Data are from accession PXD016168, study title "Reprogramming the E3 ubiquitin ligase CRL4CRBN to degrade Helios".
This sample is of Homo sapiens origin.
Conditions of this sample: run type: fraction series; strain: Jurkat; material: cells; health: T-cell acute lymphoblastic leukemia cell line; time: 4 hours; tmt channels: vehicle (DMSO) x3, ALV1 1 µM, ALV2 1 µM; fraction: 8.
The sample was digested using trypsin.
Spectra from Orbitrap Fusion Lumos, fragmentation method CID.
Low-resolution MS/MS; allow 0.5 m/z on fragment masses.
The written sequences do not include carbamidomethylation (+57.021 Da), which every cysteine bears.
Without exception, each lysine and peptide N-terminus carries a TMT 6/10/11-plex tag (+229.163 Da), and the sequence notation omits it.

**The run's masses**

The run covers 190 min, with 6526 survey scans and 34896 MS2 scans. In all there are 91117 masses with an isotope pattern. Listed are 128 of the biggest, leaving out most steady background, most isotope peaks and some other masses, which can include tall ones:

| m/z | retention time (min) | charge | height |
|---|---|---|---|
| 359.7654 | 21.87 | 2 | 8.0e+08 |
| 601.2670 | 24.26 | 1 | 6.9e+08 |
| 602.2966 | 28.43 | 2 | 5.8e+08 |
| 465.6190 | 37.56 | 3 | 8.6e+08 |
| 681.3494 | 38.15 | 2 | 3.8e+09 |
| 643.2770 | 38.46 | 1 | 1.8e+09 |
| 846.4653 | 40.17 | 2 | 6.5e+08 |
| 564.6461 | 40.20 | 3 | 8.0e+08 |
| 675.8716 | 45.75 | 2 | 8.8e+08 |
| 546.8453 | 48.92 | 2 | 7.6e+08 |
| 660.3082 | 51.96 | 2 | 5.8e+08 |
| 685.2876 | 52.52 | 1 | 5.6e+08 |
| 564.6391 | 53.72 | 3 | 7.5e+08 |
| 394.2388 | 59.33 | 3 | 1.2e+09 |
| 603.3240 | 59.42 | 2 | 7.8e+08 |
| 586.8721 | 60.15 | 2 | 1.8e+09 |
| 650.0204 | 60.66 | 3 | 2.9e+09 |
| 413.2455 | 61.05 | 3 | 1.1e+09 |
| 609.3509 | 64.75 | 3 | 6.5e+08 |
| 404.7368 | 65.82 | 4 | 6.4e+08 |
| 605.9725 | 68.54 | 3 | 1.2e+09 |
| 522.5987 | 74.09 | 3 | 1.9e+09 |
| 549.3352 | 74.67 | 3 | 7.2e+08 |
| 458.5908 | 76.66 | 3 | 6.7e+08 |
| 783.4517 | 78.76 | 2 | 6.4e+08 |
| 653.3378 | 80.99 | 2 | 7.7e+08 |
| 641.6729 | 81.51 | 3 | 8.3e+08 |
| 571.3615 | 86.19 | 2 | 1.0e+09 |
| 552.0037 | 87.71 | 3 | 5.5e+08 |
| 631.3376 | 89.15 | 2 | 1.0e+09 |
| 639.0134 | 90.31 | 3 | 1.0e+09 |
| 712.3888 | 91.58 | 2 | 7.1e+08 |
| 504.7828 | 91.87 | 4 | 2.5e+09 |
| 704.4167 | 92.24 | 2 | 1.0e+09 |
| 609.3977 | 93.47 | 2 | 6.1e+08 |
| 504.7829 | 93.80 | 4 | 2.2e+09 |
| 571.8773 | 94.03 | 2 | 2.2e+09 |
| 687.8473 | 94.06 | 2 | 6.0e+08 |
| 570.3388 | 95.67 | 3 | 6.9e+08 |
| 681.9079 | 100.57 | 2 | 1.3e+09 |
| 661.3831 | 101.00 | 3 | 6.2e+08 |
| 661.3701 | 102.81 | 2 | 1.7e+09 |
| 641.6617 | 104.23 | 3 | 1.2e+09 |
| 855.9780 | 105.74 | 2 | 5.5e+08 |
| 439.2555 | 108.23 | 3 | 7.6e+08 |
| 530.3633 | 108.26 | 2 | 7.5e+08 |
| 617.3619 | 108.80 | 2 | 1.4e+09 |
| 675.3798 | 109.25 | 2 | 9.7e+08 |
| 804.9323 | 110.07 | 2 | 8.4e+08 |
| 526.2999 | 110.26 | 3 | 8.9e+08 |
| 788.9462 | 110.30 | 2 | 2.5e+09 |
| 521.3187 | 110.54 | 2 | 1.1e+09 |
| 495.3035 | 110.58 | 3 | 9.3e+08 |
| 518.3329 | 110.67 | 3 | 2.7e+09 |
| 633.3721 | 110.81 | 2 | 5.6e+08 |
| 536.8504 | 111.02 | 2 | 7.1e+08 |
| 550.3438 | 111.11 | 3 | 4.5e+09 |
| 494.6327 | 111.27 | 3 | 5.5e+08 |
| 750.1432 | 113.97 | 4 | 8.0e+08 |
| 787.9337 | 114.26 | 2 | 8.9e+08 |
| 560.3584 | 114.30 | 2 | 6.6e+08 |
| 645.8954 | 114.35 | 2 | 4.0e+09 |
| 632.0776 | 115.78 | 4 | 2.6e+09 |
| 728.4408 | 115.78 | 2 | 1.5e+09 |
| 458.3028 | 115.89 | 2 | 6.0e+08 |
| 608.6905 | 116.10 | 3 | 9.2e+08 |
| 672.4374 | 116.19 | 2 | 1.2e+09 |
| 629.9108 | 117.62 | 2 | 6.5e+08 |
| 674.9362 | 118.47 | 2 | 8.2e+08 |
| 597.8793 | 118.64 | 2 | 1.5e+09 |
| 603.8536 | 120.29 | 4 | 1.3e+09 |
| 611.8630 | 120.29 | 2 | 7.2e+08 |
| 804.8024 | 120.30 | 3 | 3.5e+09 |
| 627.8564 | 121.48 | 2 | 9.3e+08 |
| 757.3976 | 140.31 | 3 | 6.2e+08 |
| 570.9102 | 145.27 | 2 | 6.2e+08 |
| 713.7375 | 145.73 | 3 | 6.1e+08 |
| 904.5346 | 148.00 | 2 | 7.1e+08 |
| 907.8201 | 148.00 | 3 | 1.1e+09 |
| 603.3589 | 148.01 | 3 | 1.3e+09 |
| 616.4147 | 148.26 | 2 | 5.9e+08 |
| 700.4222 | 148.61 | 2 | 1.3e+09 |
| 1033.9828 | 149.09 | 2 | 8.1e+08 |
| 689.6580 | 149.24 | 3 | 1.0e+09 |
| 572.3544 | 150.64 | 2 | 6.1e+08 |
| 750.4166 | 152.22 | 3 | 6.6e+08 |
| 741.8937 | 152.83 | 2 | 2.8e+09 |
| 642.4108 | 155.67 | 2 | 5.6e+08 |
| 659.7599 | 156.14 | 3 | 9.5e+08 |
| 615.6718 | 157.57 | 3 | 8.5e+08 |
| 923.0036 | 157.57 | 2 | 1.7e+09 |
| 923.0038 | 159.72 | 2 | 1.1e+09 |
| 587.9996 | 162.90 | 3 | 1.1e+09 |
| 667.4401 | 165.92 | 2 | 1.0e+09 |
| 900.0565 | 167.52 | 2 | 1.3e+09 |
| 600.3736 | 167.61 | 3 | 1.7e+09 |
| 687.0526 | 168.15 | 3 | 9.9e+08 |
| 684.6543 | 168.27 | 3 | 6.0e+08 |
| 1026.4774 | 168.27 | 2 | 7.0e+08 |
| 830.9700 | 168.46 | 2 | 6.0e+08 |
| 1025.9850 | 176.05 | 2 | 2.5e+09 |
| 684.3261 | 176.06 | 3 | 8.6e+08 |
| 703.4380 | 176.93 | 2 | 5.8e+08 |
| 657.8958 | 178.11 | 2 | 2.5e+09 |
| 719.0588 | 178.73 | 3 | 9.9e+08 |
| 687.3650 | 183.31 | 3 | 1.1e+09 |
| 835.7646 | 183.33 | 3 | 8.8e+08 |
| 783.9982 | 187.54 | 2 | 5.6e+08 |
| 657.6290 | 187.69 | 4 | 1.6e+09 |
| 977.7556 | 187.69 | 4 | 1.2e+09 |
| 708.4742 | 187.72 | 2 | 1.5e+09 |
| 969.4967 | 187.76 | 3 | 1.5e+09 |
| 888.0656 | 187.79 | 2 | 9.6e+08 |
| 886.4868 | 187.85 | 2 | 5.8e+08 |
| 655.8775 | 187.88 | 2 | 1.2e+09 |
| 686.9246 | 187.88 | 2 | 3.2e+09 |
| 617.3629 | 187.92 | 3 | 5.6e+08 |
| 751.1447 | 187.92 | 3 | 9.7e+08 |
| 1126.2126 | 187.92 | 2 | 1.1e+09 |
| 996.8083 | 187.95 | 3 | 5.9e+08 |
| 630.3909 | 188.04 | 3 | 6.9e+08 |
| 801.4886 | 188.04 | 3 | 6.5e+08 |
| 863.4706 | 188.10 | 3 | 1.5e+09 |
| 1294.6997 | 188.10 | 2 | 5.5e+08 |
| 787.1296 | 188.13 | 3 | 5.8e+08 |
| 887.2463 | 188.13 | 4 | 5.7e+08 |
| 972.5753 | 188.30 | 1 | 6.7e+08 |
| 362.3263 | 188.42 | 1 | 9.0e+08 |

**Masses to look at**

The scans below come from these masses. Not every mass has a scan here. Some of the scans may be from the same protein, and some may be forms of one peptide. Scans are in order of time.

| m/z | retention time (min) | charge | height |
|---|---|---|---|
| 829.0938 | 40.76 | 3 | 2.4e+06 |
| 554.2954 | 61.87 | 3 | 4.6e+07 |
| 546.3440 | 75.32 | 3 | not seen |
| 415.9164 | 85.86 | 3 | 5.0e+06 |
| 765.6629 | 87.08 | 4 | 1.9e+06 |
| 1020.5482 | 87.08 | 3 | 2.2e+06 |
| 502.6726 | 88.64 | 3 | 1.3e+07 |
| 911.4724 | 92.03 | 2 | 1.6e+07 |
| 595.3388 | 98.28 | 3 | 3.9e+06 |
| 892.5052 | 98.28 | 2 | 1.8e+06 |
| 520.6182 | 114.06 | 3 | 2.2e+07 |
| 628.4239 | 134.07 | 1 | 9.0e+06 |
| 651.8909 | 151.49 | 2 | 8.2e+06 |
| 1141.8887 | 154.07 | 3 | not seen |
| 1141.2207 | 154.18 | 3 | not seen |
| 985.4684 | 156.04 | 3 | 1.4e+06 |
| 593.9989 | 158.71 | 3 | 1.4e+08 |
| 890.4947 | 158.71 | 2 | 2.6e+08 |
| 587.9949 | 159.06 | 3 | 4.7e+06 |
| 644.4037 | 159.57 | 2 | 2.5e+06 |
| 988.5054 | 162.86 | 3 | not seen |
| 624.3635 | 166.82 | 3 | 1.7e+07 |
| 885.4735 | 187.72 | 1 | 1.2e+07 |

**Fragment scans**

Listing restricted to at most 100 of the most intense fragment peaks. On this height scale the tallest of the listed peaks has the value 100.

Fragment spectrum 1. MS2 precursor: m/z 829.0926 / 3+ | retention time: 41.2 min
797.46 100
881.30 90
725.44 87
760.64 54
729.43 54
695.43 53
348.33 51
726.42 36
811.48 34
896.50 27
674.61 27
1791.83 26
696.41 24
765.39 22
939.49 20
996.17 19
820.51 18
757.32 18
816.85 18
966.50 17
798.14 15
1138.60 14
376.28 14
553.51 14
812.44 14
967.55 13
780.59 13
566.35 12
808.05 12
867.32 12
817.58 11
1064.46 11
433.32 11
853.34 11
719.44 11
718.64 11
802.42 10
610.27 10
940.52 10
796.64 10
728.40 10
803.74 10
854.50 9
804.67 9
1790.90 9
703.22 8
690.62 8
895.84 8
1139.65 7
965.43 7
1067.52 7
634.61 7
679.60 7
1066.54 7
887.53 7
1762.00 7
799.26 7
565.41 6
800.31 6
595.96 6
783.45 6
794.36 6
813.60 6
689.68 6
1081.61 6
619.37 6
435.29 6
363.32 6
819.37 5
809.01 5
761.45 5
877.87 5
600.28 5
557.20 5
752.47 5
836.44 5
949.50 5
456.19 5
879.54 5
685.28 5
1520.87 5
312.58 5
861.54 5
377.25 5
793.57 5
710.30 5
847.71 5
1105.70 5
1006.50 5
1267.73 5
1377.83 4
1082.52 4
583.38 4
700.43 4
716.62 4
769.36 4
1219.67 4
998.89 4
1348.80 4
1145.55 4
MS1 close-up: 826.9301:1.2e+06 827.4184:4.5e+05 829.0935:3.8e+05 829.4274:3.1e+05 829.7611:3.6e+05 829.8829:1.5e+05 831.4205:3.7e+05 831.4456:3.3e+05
Peak annotations:
  456.19 y4
  557.20 y5 +T
  725.44 y7 +PA
  363.32 y7^2
  853.34 y8 +Q
  966.50 y9 +L
  1081.61 y10 +D
  1138.60 y11 +G
  1267.73 y12 +E
  634.61 y12^2
  803.74 y15^2 +PEI
  847.71 y16^2 +S
  1790.90 y17 +P
  695.43 b4
  348.33 b4^2
  879.54 b6 +PS
  1105.70 b8 +PE
  553.51 b8^2
  674.61 b10^2 +IE
  760.64 b12^2 +GD
  816.85 b13^2 +L
  881.30 b14^2 +Q
  836.44 y8-NH3
  949.50 y9-NH3
  1064.46 y10-NH3
  861.54 b6-H2O
  808.05 b13-H2O^2
  610.27 y6-H2O or b9^2
  696.41 b4 iso1
  726.42 y7 iso1
  967.55 y9 iso1
  1082.52 y10 iso1
  1139.65 y11 iso1
Top hit: PRPDPSPEIEGDLQPATHGSR (confidence 0.99)

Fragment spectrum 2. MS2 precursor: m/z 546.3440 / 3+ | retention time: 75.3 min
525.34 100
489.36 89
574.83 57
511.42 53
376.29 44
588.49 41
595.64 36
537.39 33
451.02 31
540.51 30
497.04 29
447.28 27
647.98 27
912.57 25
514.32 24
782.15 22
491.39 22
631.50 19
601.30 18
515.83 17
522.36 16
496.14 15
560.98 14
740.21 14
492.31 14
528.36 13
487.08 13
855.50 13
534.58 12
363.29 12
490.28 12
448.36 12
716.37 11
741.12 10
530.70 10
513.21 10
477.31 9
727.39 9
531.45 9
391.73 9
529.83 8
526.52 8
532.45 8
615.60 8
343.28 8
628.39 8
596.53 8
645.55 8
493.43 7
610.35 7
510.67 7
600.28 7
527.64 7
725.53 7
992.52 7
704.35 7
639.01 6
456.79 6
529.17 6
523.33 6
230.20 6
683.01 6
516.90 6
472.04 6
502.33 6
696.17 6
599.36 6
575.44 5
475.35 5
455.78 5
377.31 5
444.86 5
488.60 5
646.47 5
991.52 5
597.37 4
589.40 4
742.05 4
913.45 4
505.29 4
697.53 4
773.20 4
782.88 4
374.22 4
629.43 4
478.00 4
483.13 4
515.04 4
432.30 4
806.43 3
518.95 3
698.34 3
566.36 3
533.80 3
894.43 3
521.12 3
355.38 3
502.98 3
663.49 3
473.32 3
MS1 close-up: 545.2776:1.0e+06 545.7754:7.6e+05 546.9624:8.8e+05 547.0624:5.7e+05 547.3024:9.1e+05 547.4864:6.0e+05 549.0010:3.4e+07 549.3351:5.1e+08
Peak annotations:
  376.29 y1 +K
  489.36 y2 +L
  588.49 y3 +V
  725.53 y4 +H
  363.29 y4^2
  391.73 y5^2 +G
  455.78 y6^2 +Q
  505.29 y7^2 +V
  599.36 y9^2 +TS
  647.98 y10^2 +P
  343.28 b1 +L
  628.39 b4 +PTS
  727.39 b5 +V
  855.50 b6 +Q
  912.57 b7 +G
  525.34 b8^2 +H
  574.83 b9^2 +V
  631.50 b10^2 +L
  610.35 b4-H2O
  540.51 precursor-H2O^3
  377.31 y1 iso1
  490.28 y2 iso1
  589.40 y3 iso1
  629.43 b4 iso1
  913.45 b7 iso1
Top hit: LPTSVQGHVLK (confidence 0.99)

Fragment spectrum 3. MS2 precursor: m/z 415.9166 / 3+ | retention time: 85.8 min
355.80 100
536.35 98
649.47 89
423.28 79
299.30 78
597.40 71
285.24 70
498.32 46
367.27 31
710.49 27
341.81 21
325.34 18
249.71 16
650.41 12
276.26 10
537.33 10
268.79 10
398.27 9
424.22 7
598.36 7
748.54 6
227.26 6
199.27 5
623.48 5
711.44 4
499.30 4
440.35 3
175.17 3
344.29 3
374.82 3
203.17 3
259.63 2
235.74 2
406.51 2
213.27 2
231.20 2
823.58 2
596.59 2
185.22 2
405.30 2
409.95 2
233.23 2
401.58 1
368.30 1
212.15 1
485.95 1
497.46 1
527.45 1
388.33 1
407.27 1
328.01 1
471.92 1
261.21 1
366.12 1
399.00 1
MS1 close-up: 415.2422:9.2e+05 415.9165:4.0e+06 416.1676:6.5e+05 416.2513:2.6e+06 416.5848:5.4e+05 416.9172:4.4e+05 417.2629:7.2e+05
Peak annotations:
  175.17 y1 +R
  276.26 y2 +T
  423.28 y3 +F
  268.79 y4^2 +L
  649.47 y5 +I
  325.34 y5^2
  748.54 y6 +V
  374.82 y6^2
  440.35 y7^2 +M
  367.27 b1 +H
  498.32 b2 +M
  249.71 b2^2
  597.40 b3 +V
  299.30 b3^2
  710.49 b4 +I
  355.80 b4^2
  823.58 b5 +L
  536.35 y4 or b7^2
  368.30 b1 iso1
  424.22 y3 iso1
  499.30 b2 iso1
  598.36 b3 iso1
  650.41 y5 iso1
  711.44 b4 iso1
Top hit: HMVILFTR (confidence 0.99)

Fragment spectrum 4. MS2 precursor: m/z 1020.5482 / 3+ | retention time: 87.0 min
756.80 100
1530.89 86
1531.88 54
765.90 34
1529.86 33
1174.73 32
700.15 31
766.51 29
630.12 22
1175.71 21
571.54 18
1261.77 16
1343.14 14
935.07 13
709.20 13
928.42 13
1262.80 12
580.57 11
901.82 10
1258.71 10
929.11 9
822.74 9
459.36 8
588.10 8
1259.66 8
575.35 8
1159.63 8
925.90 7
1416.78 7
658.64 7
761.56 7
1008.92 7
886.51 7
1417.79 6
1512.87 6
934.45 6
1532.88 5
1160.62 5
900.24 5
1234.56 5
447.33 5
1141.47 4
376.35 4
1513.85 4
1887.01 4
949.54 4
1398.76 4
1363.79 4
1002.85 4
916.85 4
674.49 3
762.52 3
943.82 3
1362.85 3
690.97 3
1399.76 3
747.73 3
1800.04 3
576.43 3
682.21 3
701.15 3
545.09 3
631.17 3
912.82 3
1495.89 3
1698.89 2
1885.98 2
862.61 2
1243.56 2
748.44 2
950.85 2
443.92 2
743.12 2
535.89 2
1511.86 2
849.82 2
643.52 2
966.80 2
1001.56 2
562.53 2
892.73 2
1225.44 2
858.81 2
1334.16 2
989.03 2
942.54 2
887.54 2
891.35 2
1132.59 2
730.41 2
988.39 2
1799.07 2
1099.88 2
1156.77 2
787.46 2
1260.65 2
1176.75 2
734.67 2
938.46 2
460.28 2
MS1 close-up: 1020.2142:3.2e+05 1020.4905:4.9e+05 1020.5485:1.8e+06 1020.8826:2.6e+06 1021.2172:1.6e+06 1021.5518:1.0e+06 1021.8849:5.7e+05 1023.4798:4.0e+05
Peak annotations:
  376.35 y1 +K
  447.33 y2 +A
  575.35 y3 +Q
  674.49 y4 +V
  761.56 y5 +S
  862.61 y6 +T
  949.54 y7 +S
  1174.73 y9 +PQ
  588.10 y9^2
  1261.77 y10 +S
  1362.85 y11 +T
  1530.89 y13 +PA
  822.74 y14^2 +L
  901.82 y16^2 +GT
  459.36 b2 +TQ
  643.52 b4 +PS
  730.41 b5 +S
  787.46 b6 +G
  886.51 b7 +V
  1001.56 b8 +D
  1159.63 b10 +SA
  580.57 b10^2
  1258.71 b11 +V
  630.12 b11^2
  709.20 b13^2 +GT
  1529.86 b14 +L
  1799.07 b17 +PAT
  900.24 b17^2
  1885.98 b18 +S
  1343.14 b26^2
  1398.76 b13-H2O
  700.15 b13-H2O^2
  1511.86 b14-H2O
  765.90 y13^2 or b14^2
  460.28 b2 iso1
  576.43 y3 iso1
  762.52 y5 iso1
  887.54 b7 iso1
  1160.62 b10 iso1
  1175.71 y9 iso1
  1259.66 b11 iso1
  1262.80 y10 iso1
  1531.88 y13 iso1
Top hit: TQPSSGVDSAVGTLPATSPQSTSVQAK (confidence 0.99)

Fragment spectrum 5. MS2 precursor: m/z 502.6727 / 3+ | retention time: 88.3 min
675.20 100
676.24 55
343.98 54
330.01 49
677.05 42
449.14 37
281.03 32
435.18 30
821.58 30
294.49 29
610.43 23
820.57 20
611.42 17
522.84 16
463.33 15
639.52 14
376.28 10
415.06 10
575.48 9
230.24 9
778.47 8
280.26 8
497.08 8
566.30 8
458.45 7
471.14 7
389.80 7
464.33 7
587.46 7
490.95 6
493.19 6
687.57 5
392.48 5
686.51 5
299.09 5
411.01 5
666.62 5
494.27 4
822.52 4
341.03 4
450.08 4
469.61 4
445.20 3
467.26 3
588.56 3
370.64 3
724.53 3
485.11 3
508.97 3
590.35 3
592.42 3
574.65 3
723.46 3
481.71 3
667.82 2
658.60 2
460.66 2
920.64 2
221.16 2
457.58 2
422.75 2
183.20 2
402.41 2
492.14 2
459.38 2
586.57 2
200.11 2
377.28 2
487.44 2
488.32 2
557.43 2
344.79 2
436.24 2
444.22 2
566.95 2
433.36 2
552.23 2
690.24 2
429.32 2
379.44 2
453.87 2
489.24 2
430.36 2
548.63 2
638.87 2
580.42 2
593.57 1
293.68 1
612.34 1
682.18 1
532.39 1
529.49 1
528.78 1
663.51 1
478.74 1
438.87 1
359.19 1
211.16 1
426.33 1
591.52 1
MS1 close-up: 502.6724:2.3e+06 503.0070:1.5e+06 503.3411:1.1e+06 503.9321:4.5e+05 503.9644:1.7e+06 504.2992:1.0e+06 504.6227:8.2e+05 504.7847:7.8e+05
Peak annotations:
  376.28 y1 +K
  463.33 y2 +S
  610.43 y3 +F
  723.46 y4 +I
  820.57 y5 +P
  411.01 y5^2
  587.46 b1 +K
  294.49 b1^2
  686.51 b2 +V
  343.98 b2^2
  449.14 b4^2 +PI
  522.84 b5^2 +F
  592.42 y3-H2O
  658.60 a2
  497.08 precursor-H2O^3
  377.28 y1 iso1
  588.56 b1 iso1
  593.57 y3-H2O iso1
Top hit: KVPIFSK (confidence 0.99)

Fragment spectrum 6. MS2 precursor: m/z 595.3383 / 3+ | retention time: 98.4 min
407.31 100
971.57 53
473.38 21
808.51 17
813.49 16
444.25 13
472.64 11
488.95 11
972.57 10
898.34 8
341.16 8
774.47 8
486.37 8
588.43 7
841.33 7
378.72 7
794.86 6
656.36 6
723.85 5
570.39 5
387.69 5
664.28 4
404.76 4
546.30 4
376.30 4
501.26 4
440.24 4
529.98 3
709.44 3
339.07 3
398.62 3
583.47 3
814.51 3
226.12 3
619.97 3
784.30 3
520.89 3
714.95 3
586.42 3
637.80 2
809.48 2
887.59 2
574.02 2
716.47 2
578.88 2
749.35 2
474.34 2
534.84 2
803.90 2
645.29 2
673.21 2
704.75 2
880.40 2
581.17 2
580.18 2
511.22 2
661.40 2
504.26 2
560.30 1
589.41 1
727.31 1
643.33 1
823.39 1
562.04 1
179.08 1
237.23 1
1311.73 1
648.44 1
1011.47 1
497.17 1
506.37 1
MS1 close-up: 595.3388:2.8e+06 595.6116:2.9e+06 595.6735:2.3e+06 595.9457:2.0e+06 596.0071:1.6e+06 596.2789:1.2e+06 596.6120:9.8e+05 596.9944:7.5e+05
Peak annotations:
  376.30 y1 +K
  473.38 y2 +P
  588.43 y3 +D
  716.47 y4 +Q
  813.49 y5 +P
  407.31 y5^2
  488.95 y6^2 +Y
  709.44 b5
  808.51 b6 +V
  404.76 b6^2
  971.57 b7 +Y
  486.37 b7^2
  534.84 b8^2 +P
  1311.73 b10 +QD
  656.36 b10^2
  570.39 y3-H2O
  474.34 y2 iso1
  589.41 y3 iso1
  809.48 b6 iso1
  814.51 y5 iso1
  972.57 b7 iso1
Top hit: LGPPDVYPQDPK (confidence 0.99)

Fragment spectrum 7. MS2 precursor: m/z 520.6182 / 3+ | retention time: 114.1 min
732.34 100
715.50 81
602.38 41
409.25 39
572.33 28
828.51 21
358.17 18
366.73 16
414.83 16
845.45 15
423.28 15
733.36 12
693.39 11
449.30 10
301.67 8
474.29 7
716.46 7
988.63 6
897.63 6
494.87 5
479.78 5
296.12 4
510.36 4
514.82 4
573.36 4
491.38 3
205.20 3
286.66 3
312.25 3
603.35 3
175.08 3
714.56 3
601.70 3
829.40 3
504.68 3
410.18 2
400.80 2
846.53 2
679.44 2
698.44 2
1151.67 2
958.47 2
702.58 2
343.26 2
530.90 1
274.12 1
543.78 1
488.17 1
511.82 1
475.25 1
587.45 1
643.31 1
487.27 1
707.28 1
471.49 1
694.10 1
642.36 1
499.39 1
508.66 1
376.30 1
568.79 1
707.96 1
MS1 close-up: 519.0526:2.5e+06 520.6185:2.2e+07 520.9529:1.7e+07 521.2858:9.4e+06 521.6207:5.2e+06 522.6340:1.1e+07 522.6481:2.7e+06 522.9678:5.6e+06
Peak annotations:
  175.08 y1 +R
  312.25 y2 +H
  409.25 y3 +P
  205.20 y3^2
  572.33 y4 +Y
  286.66 y4^2
  732.34 y5 +C
  366.73 y5^2
  845.45 y6 +I
  423.28 y6^2
  958.47 y7 +L
  479.78 y7^2
  474.29 b2 +LM
  602.38 b3 +Q
  715.50 b4 +L
  828.51 b5 +I
  414.83 b5^2
  988.63 b6 +C
  494.87 b6^2
  1151.67 b7 +Y
  693.39 b9^2 +PH
  514.82 precursor-H2O^3
  410.18 y3 iso1
  475.25 b2 iso1
  573.36 y4 iso1
  603.35 b3 iso1
  716.46 b4 iso1
  733.36 y5 iso1
  829.40 b5 iso1
  846.53 y6 iso1
Top hit: LMQLICYPHR (confidence 0.99)

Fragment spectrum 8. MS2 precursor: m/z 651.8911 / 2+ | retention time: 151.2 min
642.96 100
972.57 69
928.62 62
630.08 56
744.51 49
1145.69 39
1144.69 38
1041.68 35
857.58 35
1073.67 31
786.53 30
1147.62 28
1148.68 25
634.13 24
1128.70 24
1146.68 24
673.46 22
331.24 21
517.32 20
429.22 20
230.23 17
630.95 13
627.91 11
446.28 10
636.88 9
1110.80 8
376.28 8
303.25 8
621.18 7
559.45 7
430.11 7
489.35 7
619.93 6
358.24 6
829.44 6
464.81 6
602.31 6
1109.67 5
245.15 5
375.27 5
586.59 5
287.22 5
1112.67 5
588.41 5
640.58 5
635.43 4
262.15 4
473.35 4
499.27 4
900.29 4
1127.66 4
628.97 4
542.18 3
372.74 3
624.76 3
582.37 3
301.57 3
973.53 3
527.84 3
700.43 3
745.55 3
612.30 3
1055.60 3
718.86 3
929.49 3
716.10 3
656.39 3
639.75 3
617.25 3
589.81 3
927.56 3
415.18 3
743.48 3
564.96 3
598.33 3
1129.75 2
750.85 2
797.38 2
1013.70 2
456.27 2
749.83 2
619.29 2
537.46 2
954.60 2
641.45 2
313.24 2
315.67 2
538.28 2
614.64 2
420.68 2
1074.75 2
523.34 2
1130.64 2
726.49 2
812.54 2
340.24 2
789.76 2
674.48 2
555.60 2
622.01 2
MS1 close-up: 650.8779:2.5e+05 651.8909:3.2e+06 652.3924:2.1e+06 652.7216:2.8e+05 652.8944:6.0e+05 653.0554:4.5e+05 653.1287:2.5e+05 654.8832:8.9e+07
Peak annotations:
  262.15 y2 +SR
  375.27 y3 +L
  446.28 y4 +A
  559.45 y5 +I
  673.46 y6 +N
  786.53 y7 +L
  972.57 y8 +W
  331.24 b1 +T
  517.32 b2 +W
  744.51 b4 +LN
  857.58 b5 +I
  928.62 b6 +A
  1041.68 b7 +L
  1128.70 b8 +S
  245.15 y2-NH3
  358.24 y3-NH3
  429.22 y4-NH3
  656.39 y6-NH3
  954.60 y8-H2O
  499.27 b2-H2O
  726.49 b4-H2O
  1110.80 b8-H2O
  303.25 a1
  489.35 a2
  1013.70 a7
  642.96 precursor-H2O^2
  430.11 y4-NH3 iso1
  674.48 y6 iso1
  745.55 b4 iso1
  929.49 b6 iso1
  973.53 y8 iso1
  1129.75 b8 iso1
Top hit: TWLNIALSR (confidence 0.99)

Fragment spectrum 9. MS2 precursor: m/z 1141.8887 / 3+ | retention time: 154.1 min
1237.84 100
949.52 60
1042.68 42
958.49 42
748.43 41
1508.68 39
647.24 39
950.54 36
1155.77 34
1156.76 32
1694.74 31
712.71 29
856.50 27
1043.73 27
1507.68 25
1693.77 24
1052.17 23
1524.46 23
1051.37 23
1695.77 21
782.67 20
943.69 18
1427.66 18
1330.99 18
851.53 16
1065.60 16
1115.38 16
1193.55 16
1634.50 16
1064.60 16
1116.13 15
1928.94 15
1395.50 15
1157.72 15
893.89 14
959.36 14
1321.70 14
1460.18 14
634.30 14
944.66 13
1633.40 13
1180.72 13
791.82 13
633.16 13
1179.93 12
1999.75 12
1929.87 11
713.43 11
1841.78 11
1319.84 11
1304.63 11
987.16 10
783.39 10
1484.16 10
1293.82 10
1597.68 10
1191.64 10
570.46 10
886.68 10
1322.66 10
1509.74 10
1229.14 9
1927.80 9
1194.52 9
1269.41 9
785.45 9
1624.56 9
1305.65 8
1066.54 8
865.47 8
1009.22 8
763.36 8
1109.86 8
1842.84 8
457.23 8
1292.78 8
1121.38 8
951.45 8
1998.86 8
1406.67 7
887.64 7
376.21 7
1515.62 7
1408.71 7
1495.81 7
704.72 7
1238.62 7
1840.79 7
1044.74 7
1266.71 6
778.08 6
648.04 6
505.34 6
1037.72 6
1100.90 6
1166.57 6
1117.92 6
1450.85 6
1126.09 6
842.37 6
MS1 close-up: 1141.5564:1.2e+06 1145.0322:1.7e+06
Peak annotations:
  376.21 y1 +K
  505.34 y2 +E
  634.30 y3 +E
  763.36 y4 +E
  949.52 y6 +GE
  1064.60 y7 +D
  1193.55 y8 +E
  1321.70 y9 +Q
  1507.68 y11 +GE
  1693.77 y13 +GE
  1840.79 y14 +F
  1927.80 y15 +S
  1998.86 y16 +A
  1065.60 y17^2 +M
  1484.16 y25^2
  457.23 b2 +NL
  570.46 b3 +L
  1293.82 b10
  647.24 b10^2
  1495.81 b12 +MA
  748.43 b12^2
  791.82 b13^2 +S
  865.47 b14^2 +F
  893.89 b15^2 +G
  958.49 b16^2 +E
  987.16 b17^2 +G
  1237.84 b21^2
  1330.99 b23^2 +GE
  1395.50 b24^2 +E
  1524.46 b26^2 +EE
  1304.63 y9-NH3
  856.50 b14-H2O^2
  1042.68 b18-H2O^2
  950.54 y6 iso1
  1194.52 y8 iso1
  1305.65 y9-NH3 iso1
  1322.66 y9 iso1
  1694.74 y13 iso1
Top hit: NLLSQ(+0.98)TGVLHMASFGEGEQEDGEEEEK isolated at M+1 (confidence 0.80); alternatively N(+0.98)LLSQTGVLHMASFGEGEQEDGEEEEK isolated at M+1 (confidence 0.10)

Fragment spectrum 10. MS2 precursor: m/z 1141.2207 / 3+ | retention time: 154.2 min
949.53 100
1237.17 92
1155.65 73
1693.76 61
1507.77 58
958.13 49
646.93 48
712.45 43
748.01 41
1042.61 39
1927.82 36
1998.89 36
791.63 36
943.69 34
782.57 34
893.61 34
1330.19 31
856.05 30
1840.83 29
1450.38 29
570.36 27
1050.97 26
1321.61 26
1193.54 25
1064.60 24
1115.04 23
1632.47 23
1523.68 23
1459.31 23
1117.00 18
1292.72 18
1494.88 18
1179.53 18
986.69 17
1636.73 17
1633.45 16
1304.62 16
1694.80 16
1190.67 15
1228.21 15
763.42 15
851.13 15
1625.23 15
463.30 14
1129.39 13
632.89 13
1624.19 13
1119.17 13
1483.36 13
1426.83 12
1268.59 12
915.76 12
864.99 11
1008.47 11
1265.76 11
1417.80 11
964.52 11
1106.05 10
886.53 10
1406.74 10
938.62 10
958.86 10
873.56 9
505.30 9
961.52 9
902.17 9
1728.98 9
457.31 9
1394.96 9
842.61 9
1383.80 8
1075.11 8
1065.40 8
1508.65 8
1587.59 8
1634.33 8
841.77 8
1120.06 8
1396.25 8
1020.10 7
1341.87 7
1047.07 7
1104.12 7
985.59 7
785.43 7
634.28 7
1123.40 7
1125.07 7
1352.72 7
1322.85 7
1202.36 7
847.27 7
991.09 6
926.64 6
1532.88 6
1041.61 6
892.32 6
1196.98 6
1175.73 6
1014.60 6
Peak annotations:
  505.30 y2 +EK
  634.28 y3 +E
  763.42 y4 +E
  892.32 y5 +E
  949.53 y6 +G
  1064.60 y7 +D
  1193.54 y8 +E
  1321.61 y9 +Q
  1507.77 y11 +GE
  1636.73 y12 +E
  1693.76 y13 +G
  847.27 y13^2
  1840.83 y14 +F
  1927.82 y15 +S
  964.52 y15^2
  1998.89 y16 +A
  1190.67 y19^2 +LHM
  1268.59 y21^2 +GV
  1426.83 y24^2 +SQT
  1483.36 y25^2 +L
  457.31 b2 +NL
  570.36 b3 +L
  785.43 b5 +SQ
  886.53 b6 +T
  943.69 b7 +G
  1042.61 b8 +V
  1155.65 b9 +L
  1292.72 b10 +H
  646.93 b10^2
  712.45 b11^2 +M
  1494.88 b12 +A
  748.01 b12^2
  791.63 b13^2 +S
  1728.98 b14 +F
  864.99 b14^2
  893.61 b15^2 +G
  958.13 b16^2 +E
  986.69 b17^2 +G
  1050.97 b18^2 +E
  1115.04 b19^2 +Q
  1179.53 b20^2 +E
  1237.17 b21^2 +D
  1265.76 b22^2 +G
  1330.19 b23^2 +E
  1394.96 b24^2 +E
  1459.31 b25^2 +E
  1523.68 b26^2 +E
  1304.62 y9-NH3
  991.09 y16-H2O^2
  1125.07 y18-H2O^2
  1417.80 y24-H2O^2
  926.64 b7-NH3
  1406.74 b11-NH3
  782.57 b13-H2O^2
  856.05 b14-H2O^2
  1106.05 b19-H2O^2
  1228.21 b21-H2O^2
  1450.38 b25-H2O^2
  1014.60 a8
  1508.65 y11 iso1
  1694.80 y13 iso1
Top hit: NLLSQTGVLHMASFGEGEQEDGEEEEK (confidence 0.99)

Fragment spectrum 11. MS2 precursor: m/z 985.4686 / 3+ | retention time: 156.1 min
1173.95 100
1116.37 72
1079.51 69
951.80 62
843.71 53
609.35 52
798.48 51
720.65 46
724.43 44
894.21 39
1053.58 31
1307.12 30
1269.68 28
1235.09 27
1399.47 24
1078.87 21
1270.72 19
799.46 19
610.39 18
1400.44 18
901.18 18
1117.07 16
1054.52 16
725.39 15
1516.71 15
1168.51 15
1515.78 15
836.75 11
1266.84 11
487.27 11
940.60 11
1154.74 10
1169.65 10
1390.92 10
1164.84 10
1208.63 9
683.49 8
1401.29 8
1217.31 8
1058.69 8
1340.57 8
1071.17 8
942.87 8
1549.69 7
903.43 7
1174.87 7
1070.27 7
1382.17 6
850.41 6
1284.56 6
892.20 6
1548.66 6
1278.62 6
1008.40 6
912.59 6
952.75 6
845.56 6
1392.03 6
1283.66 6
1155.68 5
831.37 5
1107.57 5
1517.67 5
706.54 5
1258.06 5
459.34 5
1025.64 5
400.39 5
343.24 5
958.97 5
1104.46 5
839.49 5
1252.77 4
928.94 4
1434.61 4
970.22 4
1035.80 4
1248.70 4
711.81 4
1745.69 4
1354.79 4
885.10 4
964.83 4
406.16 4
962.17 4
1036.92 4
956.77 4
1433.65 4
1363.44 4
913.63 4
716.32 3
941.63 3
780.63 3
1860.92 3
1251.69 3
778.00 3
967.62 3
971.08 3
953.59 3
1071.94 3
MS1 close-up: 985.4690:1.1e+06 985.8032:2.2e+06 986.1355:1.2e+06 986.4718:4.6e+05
Peak annotations:
  609.35 y5
  724.43 y6 +D
  839.49 y7 +D
  940.60 y8 +T
  1053.58 y9 +L
  1168.51 y10 +D
  1283.66 y11 +D
  720.65 y12^2 +R
  778.00 y13^2 +D
  843.71 y14^2 +M
  901.18 y15^2 +D
  1078.87 y18^2 +NLE
  343.24 b1 +L
  400.39 b2 +G
  487.27 b3 +S
  683.49 b5 +PV
  798.48 b6 +D
  912.59 b7 +N
  1025.64 b8 +L
  1154.74 b9 +E
  1269.68 b10 +D
  1515.78 b12 +MD
  836.75 b13^2 +R
  894.21 b14^2 +D
  951.80 b15^2 +D
  1058.69 b17^2 +LT
  1116.37 b18^2 +D
  1173.95 b19^2 +D
  1217.31 b20^2 +S
  1266.84 b21^2 +V
  1340.57 b22^2 +F
  1390.92 b23^2 +T
  1251.69 b10-H2O
  1164.84 b19-H2O^2
  459.34 a3
  610.39 y5 iso1
  725.39 y6 iso1
  799.46 b6 iso1
  913.63 b7 iso1
  941.63 y8 iso1
  1054.52 y9 iso1
  1155.68 b9 iso1
  1169.65 y10 iso1
  1270.72 b10 iso1
  1516.71 b12 iso1
Top hit: LGSPVDNLEDMDRDDLTDDSVFTR (confidence 0.99)

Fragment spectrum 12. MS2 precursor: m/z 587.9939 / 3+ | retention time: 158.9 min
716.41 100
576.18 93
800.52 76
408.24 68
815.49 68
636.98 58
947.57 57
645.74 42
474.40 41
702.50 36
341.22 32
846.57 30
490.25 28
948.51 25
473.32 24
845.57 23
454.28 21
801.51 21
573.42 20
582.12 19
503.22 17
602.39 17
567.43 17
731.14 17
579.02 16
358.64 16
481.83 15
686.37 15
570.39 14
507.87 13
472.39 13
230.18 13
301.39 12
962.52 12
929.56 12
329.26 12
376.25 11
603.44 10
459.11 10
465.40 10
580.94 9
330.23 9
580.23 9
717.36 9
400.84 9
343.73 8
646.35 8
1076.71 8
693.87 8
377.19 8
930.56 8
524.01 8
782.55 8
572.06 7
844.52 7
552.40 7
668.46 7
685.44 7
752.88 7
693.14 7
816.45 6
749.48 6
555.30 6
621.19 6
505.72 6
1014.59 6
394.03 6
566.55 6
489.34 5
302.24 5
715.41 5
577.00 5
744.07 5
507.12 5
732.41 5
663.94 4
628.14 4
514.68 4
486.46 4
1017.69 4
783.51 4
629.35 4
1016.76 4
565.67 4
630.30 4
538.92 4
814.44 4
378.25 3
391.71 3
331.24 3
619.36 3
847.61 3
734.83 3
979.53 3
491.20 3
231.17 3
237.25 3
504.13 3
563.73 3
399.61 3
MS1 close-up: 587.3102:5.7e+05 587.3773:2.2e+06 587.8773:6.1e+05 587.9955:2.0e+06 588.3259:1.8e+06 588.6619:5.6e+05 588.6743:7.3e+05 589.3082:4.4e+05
Peak annotations:
  490.25 y4
  603.44 y5 +I
  686.37 y6 +T(-18.01)
  343.73 y6^2
  800.52 y7 +N
  400.84 y7^2
  947.57 y8 +F
  474.40 y8^2
  524.01 y9^2 +V
  580.94 y10^2 +N
  503.22 b3 +GTD
  602.39 b4 +V
  716.41 b5 +N
  815.49 b6 +V
  408.24 b6^2
  962.52 b7 +F
  481.83 b7^2
  1076.71 b8 +N
  636.98 b10^2 +T(-18.01)I
  668.46 y6-H2O
  929.56 y8-H2O
  465.40 y8-H2O^2
  582.12 precursor-H2O^3
  491.20 y4 iso1
  504.13 b3 iso1
  717.36 b5 iso1
  801.51 y7 iso1
  816.45 b6 iso1
  948.51 y8 iso1
Top hit: GTDVNVFNT(-18.01)ILTTR (confidence 0.85); alternatively another sequence or form (confidence 0.15)

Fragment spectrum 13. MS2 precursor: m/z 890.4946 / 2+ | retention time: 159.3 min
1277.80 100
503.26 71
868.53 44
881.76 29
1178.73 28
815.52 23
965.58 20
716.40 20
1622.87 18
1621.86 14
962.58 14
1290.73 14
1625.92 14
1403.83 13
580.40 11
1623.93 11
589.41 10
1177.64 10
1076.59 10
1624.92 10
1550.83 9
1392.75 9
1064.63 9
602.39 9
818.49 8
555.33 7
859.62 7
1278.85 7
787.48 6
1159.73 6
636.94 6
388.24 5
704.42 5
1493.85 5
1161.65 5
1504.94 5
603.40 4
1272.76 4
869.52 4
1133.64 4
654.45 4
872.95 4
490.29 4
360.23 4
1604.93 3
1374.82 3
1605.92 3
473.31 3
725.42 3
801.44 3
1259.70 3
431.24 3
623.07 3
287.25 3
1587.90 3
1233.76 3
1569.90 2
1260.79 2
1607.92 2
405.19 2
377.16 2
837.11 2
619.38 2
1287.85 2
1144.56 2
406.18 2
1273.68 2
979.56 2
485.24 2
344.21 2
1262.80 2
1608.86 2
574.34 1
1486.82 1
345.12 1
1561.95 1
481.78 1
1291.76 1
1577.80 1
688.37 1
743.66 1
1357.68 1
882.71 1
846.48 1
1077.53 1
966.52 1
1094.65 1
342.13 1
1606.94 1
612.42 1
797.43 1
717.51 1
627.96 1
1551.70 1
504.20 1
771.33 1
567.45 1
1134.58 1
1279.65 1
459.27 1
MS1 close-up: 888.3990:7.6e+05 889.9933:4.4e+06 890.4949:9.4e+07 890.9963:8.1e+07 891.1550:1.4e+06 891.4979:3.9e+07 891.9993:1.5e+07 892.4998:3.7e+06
Relative to scan 12, the neutral mass is about 18.01 Da heavier. Shared peaks include scan 12's b3, b4, b5, b6, b7, b8, y4 and y5. Shifted by that mass: that scan's y6 to 704.42, y7 to 818.49, y8 to 965.58.
Peak annotations:
  490.29 y4
  603.40 y5 +I
  704.42 y6 +T
  818.49 y7 +N
  965.58 y8 +F
  1064.63 y9 +V
  1178.73 y10 +N
  1277.80 y11 +V
  1392.75 y12 +D
  1493.85 y13 +T
  287.25 b1 +G
  388.24 b2 +T
  503.26 b3 +D
  602.39 b4 +V
  716.40 b5 +N
  815.52 b6 +V
  962.58 b7 +F
  1076.59 b8 +N
  1177.64 b9 +T
  1290.73 b10 +I
  1403.83 b11 +L
  1504.94 b12 +T
  1605.92 b13 +T
  473.31 y4-NH3
  801.44 y7-NH3
  1161.65 y10-NH3
  1259.70 y11-H2O
  1374.82 y12-H2O
  1159.73 b9-H2O
  1272.76 b10-H2O
  1587.90 b13-H2O
  787.48 a6
  881.76 precursor-H2O^2
  504.20 b3 iso1
  717.51 b5 iso1
  966.52 y8 iso1
  1077.53 b8 iso1
  1278.85 y11 iso1
  1291.76 b10 iso1
  1606.94 b13 iso1
Top hit: GTDVNVFNTILTTR (confidence 0.99)

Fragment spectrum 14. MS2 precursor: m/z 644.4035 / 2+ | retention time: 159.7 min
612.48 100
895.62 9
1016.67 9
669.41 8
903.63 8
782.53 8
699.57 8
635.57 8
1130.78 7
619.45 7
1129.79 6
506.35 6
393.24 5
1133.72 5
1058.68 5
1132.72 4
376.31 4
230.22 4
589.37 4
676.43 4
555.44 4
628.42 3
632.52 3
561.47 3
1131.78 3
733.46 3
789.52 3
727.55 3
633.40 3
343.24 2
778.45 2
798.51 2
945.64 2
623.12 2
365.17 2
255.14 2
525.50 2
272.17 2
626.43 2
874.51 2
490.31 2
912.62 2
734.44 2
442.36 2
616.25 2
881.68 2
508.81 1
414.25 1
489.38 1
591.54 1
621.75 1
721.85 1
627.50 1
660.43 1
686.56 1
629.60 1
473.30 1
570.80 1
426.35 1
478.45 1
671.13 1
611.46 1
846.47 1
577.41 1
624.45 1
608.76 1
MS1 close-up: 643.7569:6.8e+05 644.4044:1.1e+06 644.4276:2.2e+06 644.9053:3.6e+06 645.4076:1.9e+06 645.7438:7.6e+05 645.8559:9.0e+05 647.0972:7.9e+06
Peak annotations:
  272.17 y2 +PR
  612.48 y5 +LNL
  669.41 y6 +G
  782.53 y7 +L
  895.62 y8 +L
  393.24 b1 +Y
  506.35 b2 +L
  619.45 b3 +L
  676.43 b4 +G
  789.52 b5 +L
  903.63 b6 +N
  1016.67 b7 +L
  255.14 y2-NH3
  365.17 a1
  635.57 precursor-H2O^2
Top hit: YLLGLNLPR (confidence 0.99)

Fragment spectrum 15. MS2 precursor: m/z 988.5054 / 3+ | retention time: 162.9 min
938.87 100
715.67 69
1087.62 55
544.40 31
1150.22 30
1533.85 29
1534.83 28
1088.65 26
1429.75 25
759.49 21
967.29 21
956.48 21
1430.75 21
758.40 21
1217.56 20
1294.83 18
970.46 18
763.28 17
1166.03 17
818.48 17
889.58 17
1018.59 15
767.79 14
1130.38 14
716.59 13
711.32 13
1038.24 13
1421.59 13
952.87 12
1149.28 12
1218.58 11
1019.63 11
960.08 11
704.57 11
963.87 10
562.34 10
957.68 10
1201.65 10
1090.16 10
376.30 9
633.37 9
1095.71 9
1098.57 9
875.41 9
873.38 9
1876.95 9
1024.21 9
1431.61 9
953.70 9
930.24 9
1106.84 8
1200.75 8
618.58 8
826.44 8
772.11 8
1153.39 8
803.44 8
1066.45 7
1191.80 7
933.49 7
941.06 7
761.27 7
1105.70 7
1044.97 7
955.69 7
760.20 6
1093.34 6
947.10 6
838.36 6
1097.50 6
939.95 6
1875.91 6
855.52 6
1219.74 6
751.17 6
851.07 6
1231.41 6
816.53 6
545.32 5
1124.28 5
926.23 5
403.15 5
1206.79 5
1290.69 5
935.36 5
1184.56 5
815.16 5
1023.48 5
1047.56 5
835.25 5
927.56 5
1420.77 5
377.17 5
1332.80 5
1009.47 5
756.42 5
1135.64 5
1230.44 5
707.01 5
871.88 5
Peak annotations:
  376.30 y1 +K
  1087.62 y7
  544.40 y7^2
  1332.80 y9 +NM
  1429.75 y10 +P
  715.67 y10^2
  772.11 y11^2 +I
  818.48 b5
  1018.59 b7 +TV
  1105.70 b8 +S
  1420.77 b11 +GEE
  711.32 b11^2
  1533.85 b12 +I
  767.79 b12^2
  873.38 b14^2 +PN
  1875.91 b15 +M
  938.87 b15^2
  1200.75 y8-H2O
  1201.65 y8-NH3
  758.40 b12-H2O^2
  1019.63 b7 iso1
  1088.65 y7 iso1
  1430.75 y10 iso1
  1534.83 b12 iso1
Top hit: DLCSITVSGEEIPNMPPEM(+15.99)QLK isolated at M+1 (confidence 0.85); alternatively DLCSITVSGEEIPN(+0.98)MPPEM(+15.99)QLK (confidence 0.05)

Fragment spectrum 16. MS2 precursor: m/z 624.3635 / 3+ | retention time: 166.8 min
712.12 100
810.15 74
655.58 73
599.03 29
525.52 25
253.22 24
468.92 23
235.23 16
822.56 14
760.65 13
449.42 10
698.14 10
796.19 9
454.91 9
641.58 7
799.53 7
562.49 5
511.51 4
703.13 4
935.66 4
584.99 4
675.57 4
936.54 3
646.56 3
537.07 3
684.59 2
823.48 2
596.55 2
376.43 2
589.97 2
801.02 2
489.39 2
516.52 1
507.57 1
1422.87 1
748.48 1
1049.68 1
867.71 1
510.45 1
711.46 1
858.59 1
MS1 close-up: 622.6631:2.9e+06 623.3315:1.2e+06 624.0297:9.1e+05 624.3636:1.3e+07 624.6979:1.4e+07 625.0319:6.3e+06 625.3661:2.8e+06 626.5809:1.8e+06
Peak annotations:
  253.22 y2 +PH
  449.42 y4 +PV
  562.49 y5 +I
  675.57 y6 +L
  822.56 y7 +F
  935.66 y8 +L
  537.07 y9^2 +H
  684.59 b4
  799.53 b5 +D
  1049.68 b7 +HL
  525.52 b7^2
  599.03 b8^2 +F
  655.58 b9^2 +L
  1422.87 b10 +I
  712.12 b10^2
  760.65 b11^2 +P
  810.15 b12^2 +V
  235.23 y2-H2O
  646.56 b9-H2O^2
  703.13 b10-H2O^2
  823.48 y7 iso1
Top hit: VQVQDHLFLIPVPH (confidence 0.99)

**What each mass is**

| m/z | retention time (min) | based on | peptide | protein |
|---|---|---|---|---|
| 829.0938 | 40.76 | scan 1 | PRPDPSPEIEGDLQPATHGSR | NDUFA8 |
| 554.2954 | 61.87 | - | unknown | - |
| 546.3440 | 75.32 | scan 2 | LPTSVQGHVLK | MED12 |
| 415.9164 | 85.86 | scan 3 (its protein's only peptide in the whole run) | HMVILFTR | GIMAP7 (rests on one peptide) |
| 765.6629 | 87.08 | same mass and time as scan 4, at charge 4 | TQPSSGVDSAVGTLPATSPQSTSVQAK | TCOF1 |
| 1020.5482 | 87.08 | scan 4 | TQPSSGVDSAVGTLPATSPQSTSVQAK | TCOF1 |
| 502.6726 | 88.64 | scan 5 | KVPIFSK | MED12 |
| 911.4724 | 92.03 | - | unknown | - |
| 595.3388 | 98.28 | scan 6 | LGPPDVYPQDPK | MED12 (or a close relative) |
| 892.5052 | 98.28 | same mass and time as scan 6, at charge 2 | LGPPDVYPQDPK | MED12 (or a close relative) |
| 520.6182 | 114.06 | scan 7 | LMQLICYPHR | MED12 |
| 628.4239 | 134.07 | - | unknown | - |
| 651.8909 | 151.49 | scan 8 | TWLNIALSR | TONSL |
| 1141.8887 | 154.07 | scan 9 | NLLSQ(+0.98)TGVLHMASFGEGEQEDGEEEEK isolated at M+1 (uncertain) | HERC1 |
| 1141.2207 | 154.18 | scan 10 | NLLSQTGVLHMASFGEGEQEDGEEEEK | HERC1 |
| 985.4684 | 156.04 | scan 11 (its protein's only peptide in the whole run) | LGSPVDNLEDMDRDDLTDDSVFTR | ZNF318 (rests on one peptide) |
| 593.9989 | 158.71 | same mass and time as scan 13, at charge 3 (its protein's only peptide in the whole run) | GTDVNVFNTILTTR | ANXA1 (rests on one peptide) |
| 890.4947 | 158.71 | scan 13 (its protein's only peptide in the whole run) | GTDVNVFNTILTTR | ANXA1 (rests on one peptide) |
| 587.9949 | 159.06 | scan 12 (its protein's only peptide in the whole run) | GTDVNVFNT(-18.01)ILTTR | ANXA1 (rests on one peptide) |
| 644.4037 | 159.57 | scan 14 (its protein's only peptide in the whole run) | YLLGLNLPR | SLC26A2 (rests on one peptide) |
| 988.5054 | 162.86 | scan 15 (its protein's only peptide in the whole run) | DLCSITVSGEEIPNMPPEM(+15.99)QLK isolated at M+1 | GLMN (rests on one peptide) |
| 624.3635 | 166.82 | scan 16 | VQVQDHLFLIPVPH | TONSL |
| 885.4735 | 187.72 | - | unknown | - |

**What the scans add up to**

- Scans 2, 5, 6 and 7: 4 peptides of Mediator of RNA polymerase II transcription subunit 12 (MED12, Q93074). These scans cover residues 19-30, 132-138, 1320-1329 and 1435-1445 of its 2177 residues. 1 of the peptides could also come from a close relative.
- Scans 8 and 16: 2 peptides of Tonsoku-like protein (TONSL, Q96HA7). These scans cover residues 392-400 and 937-950 of its 1378 residues.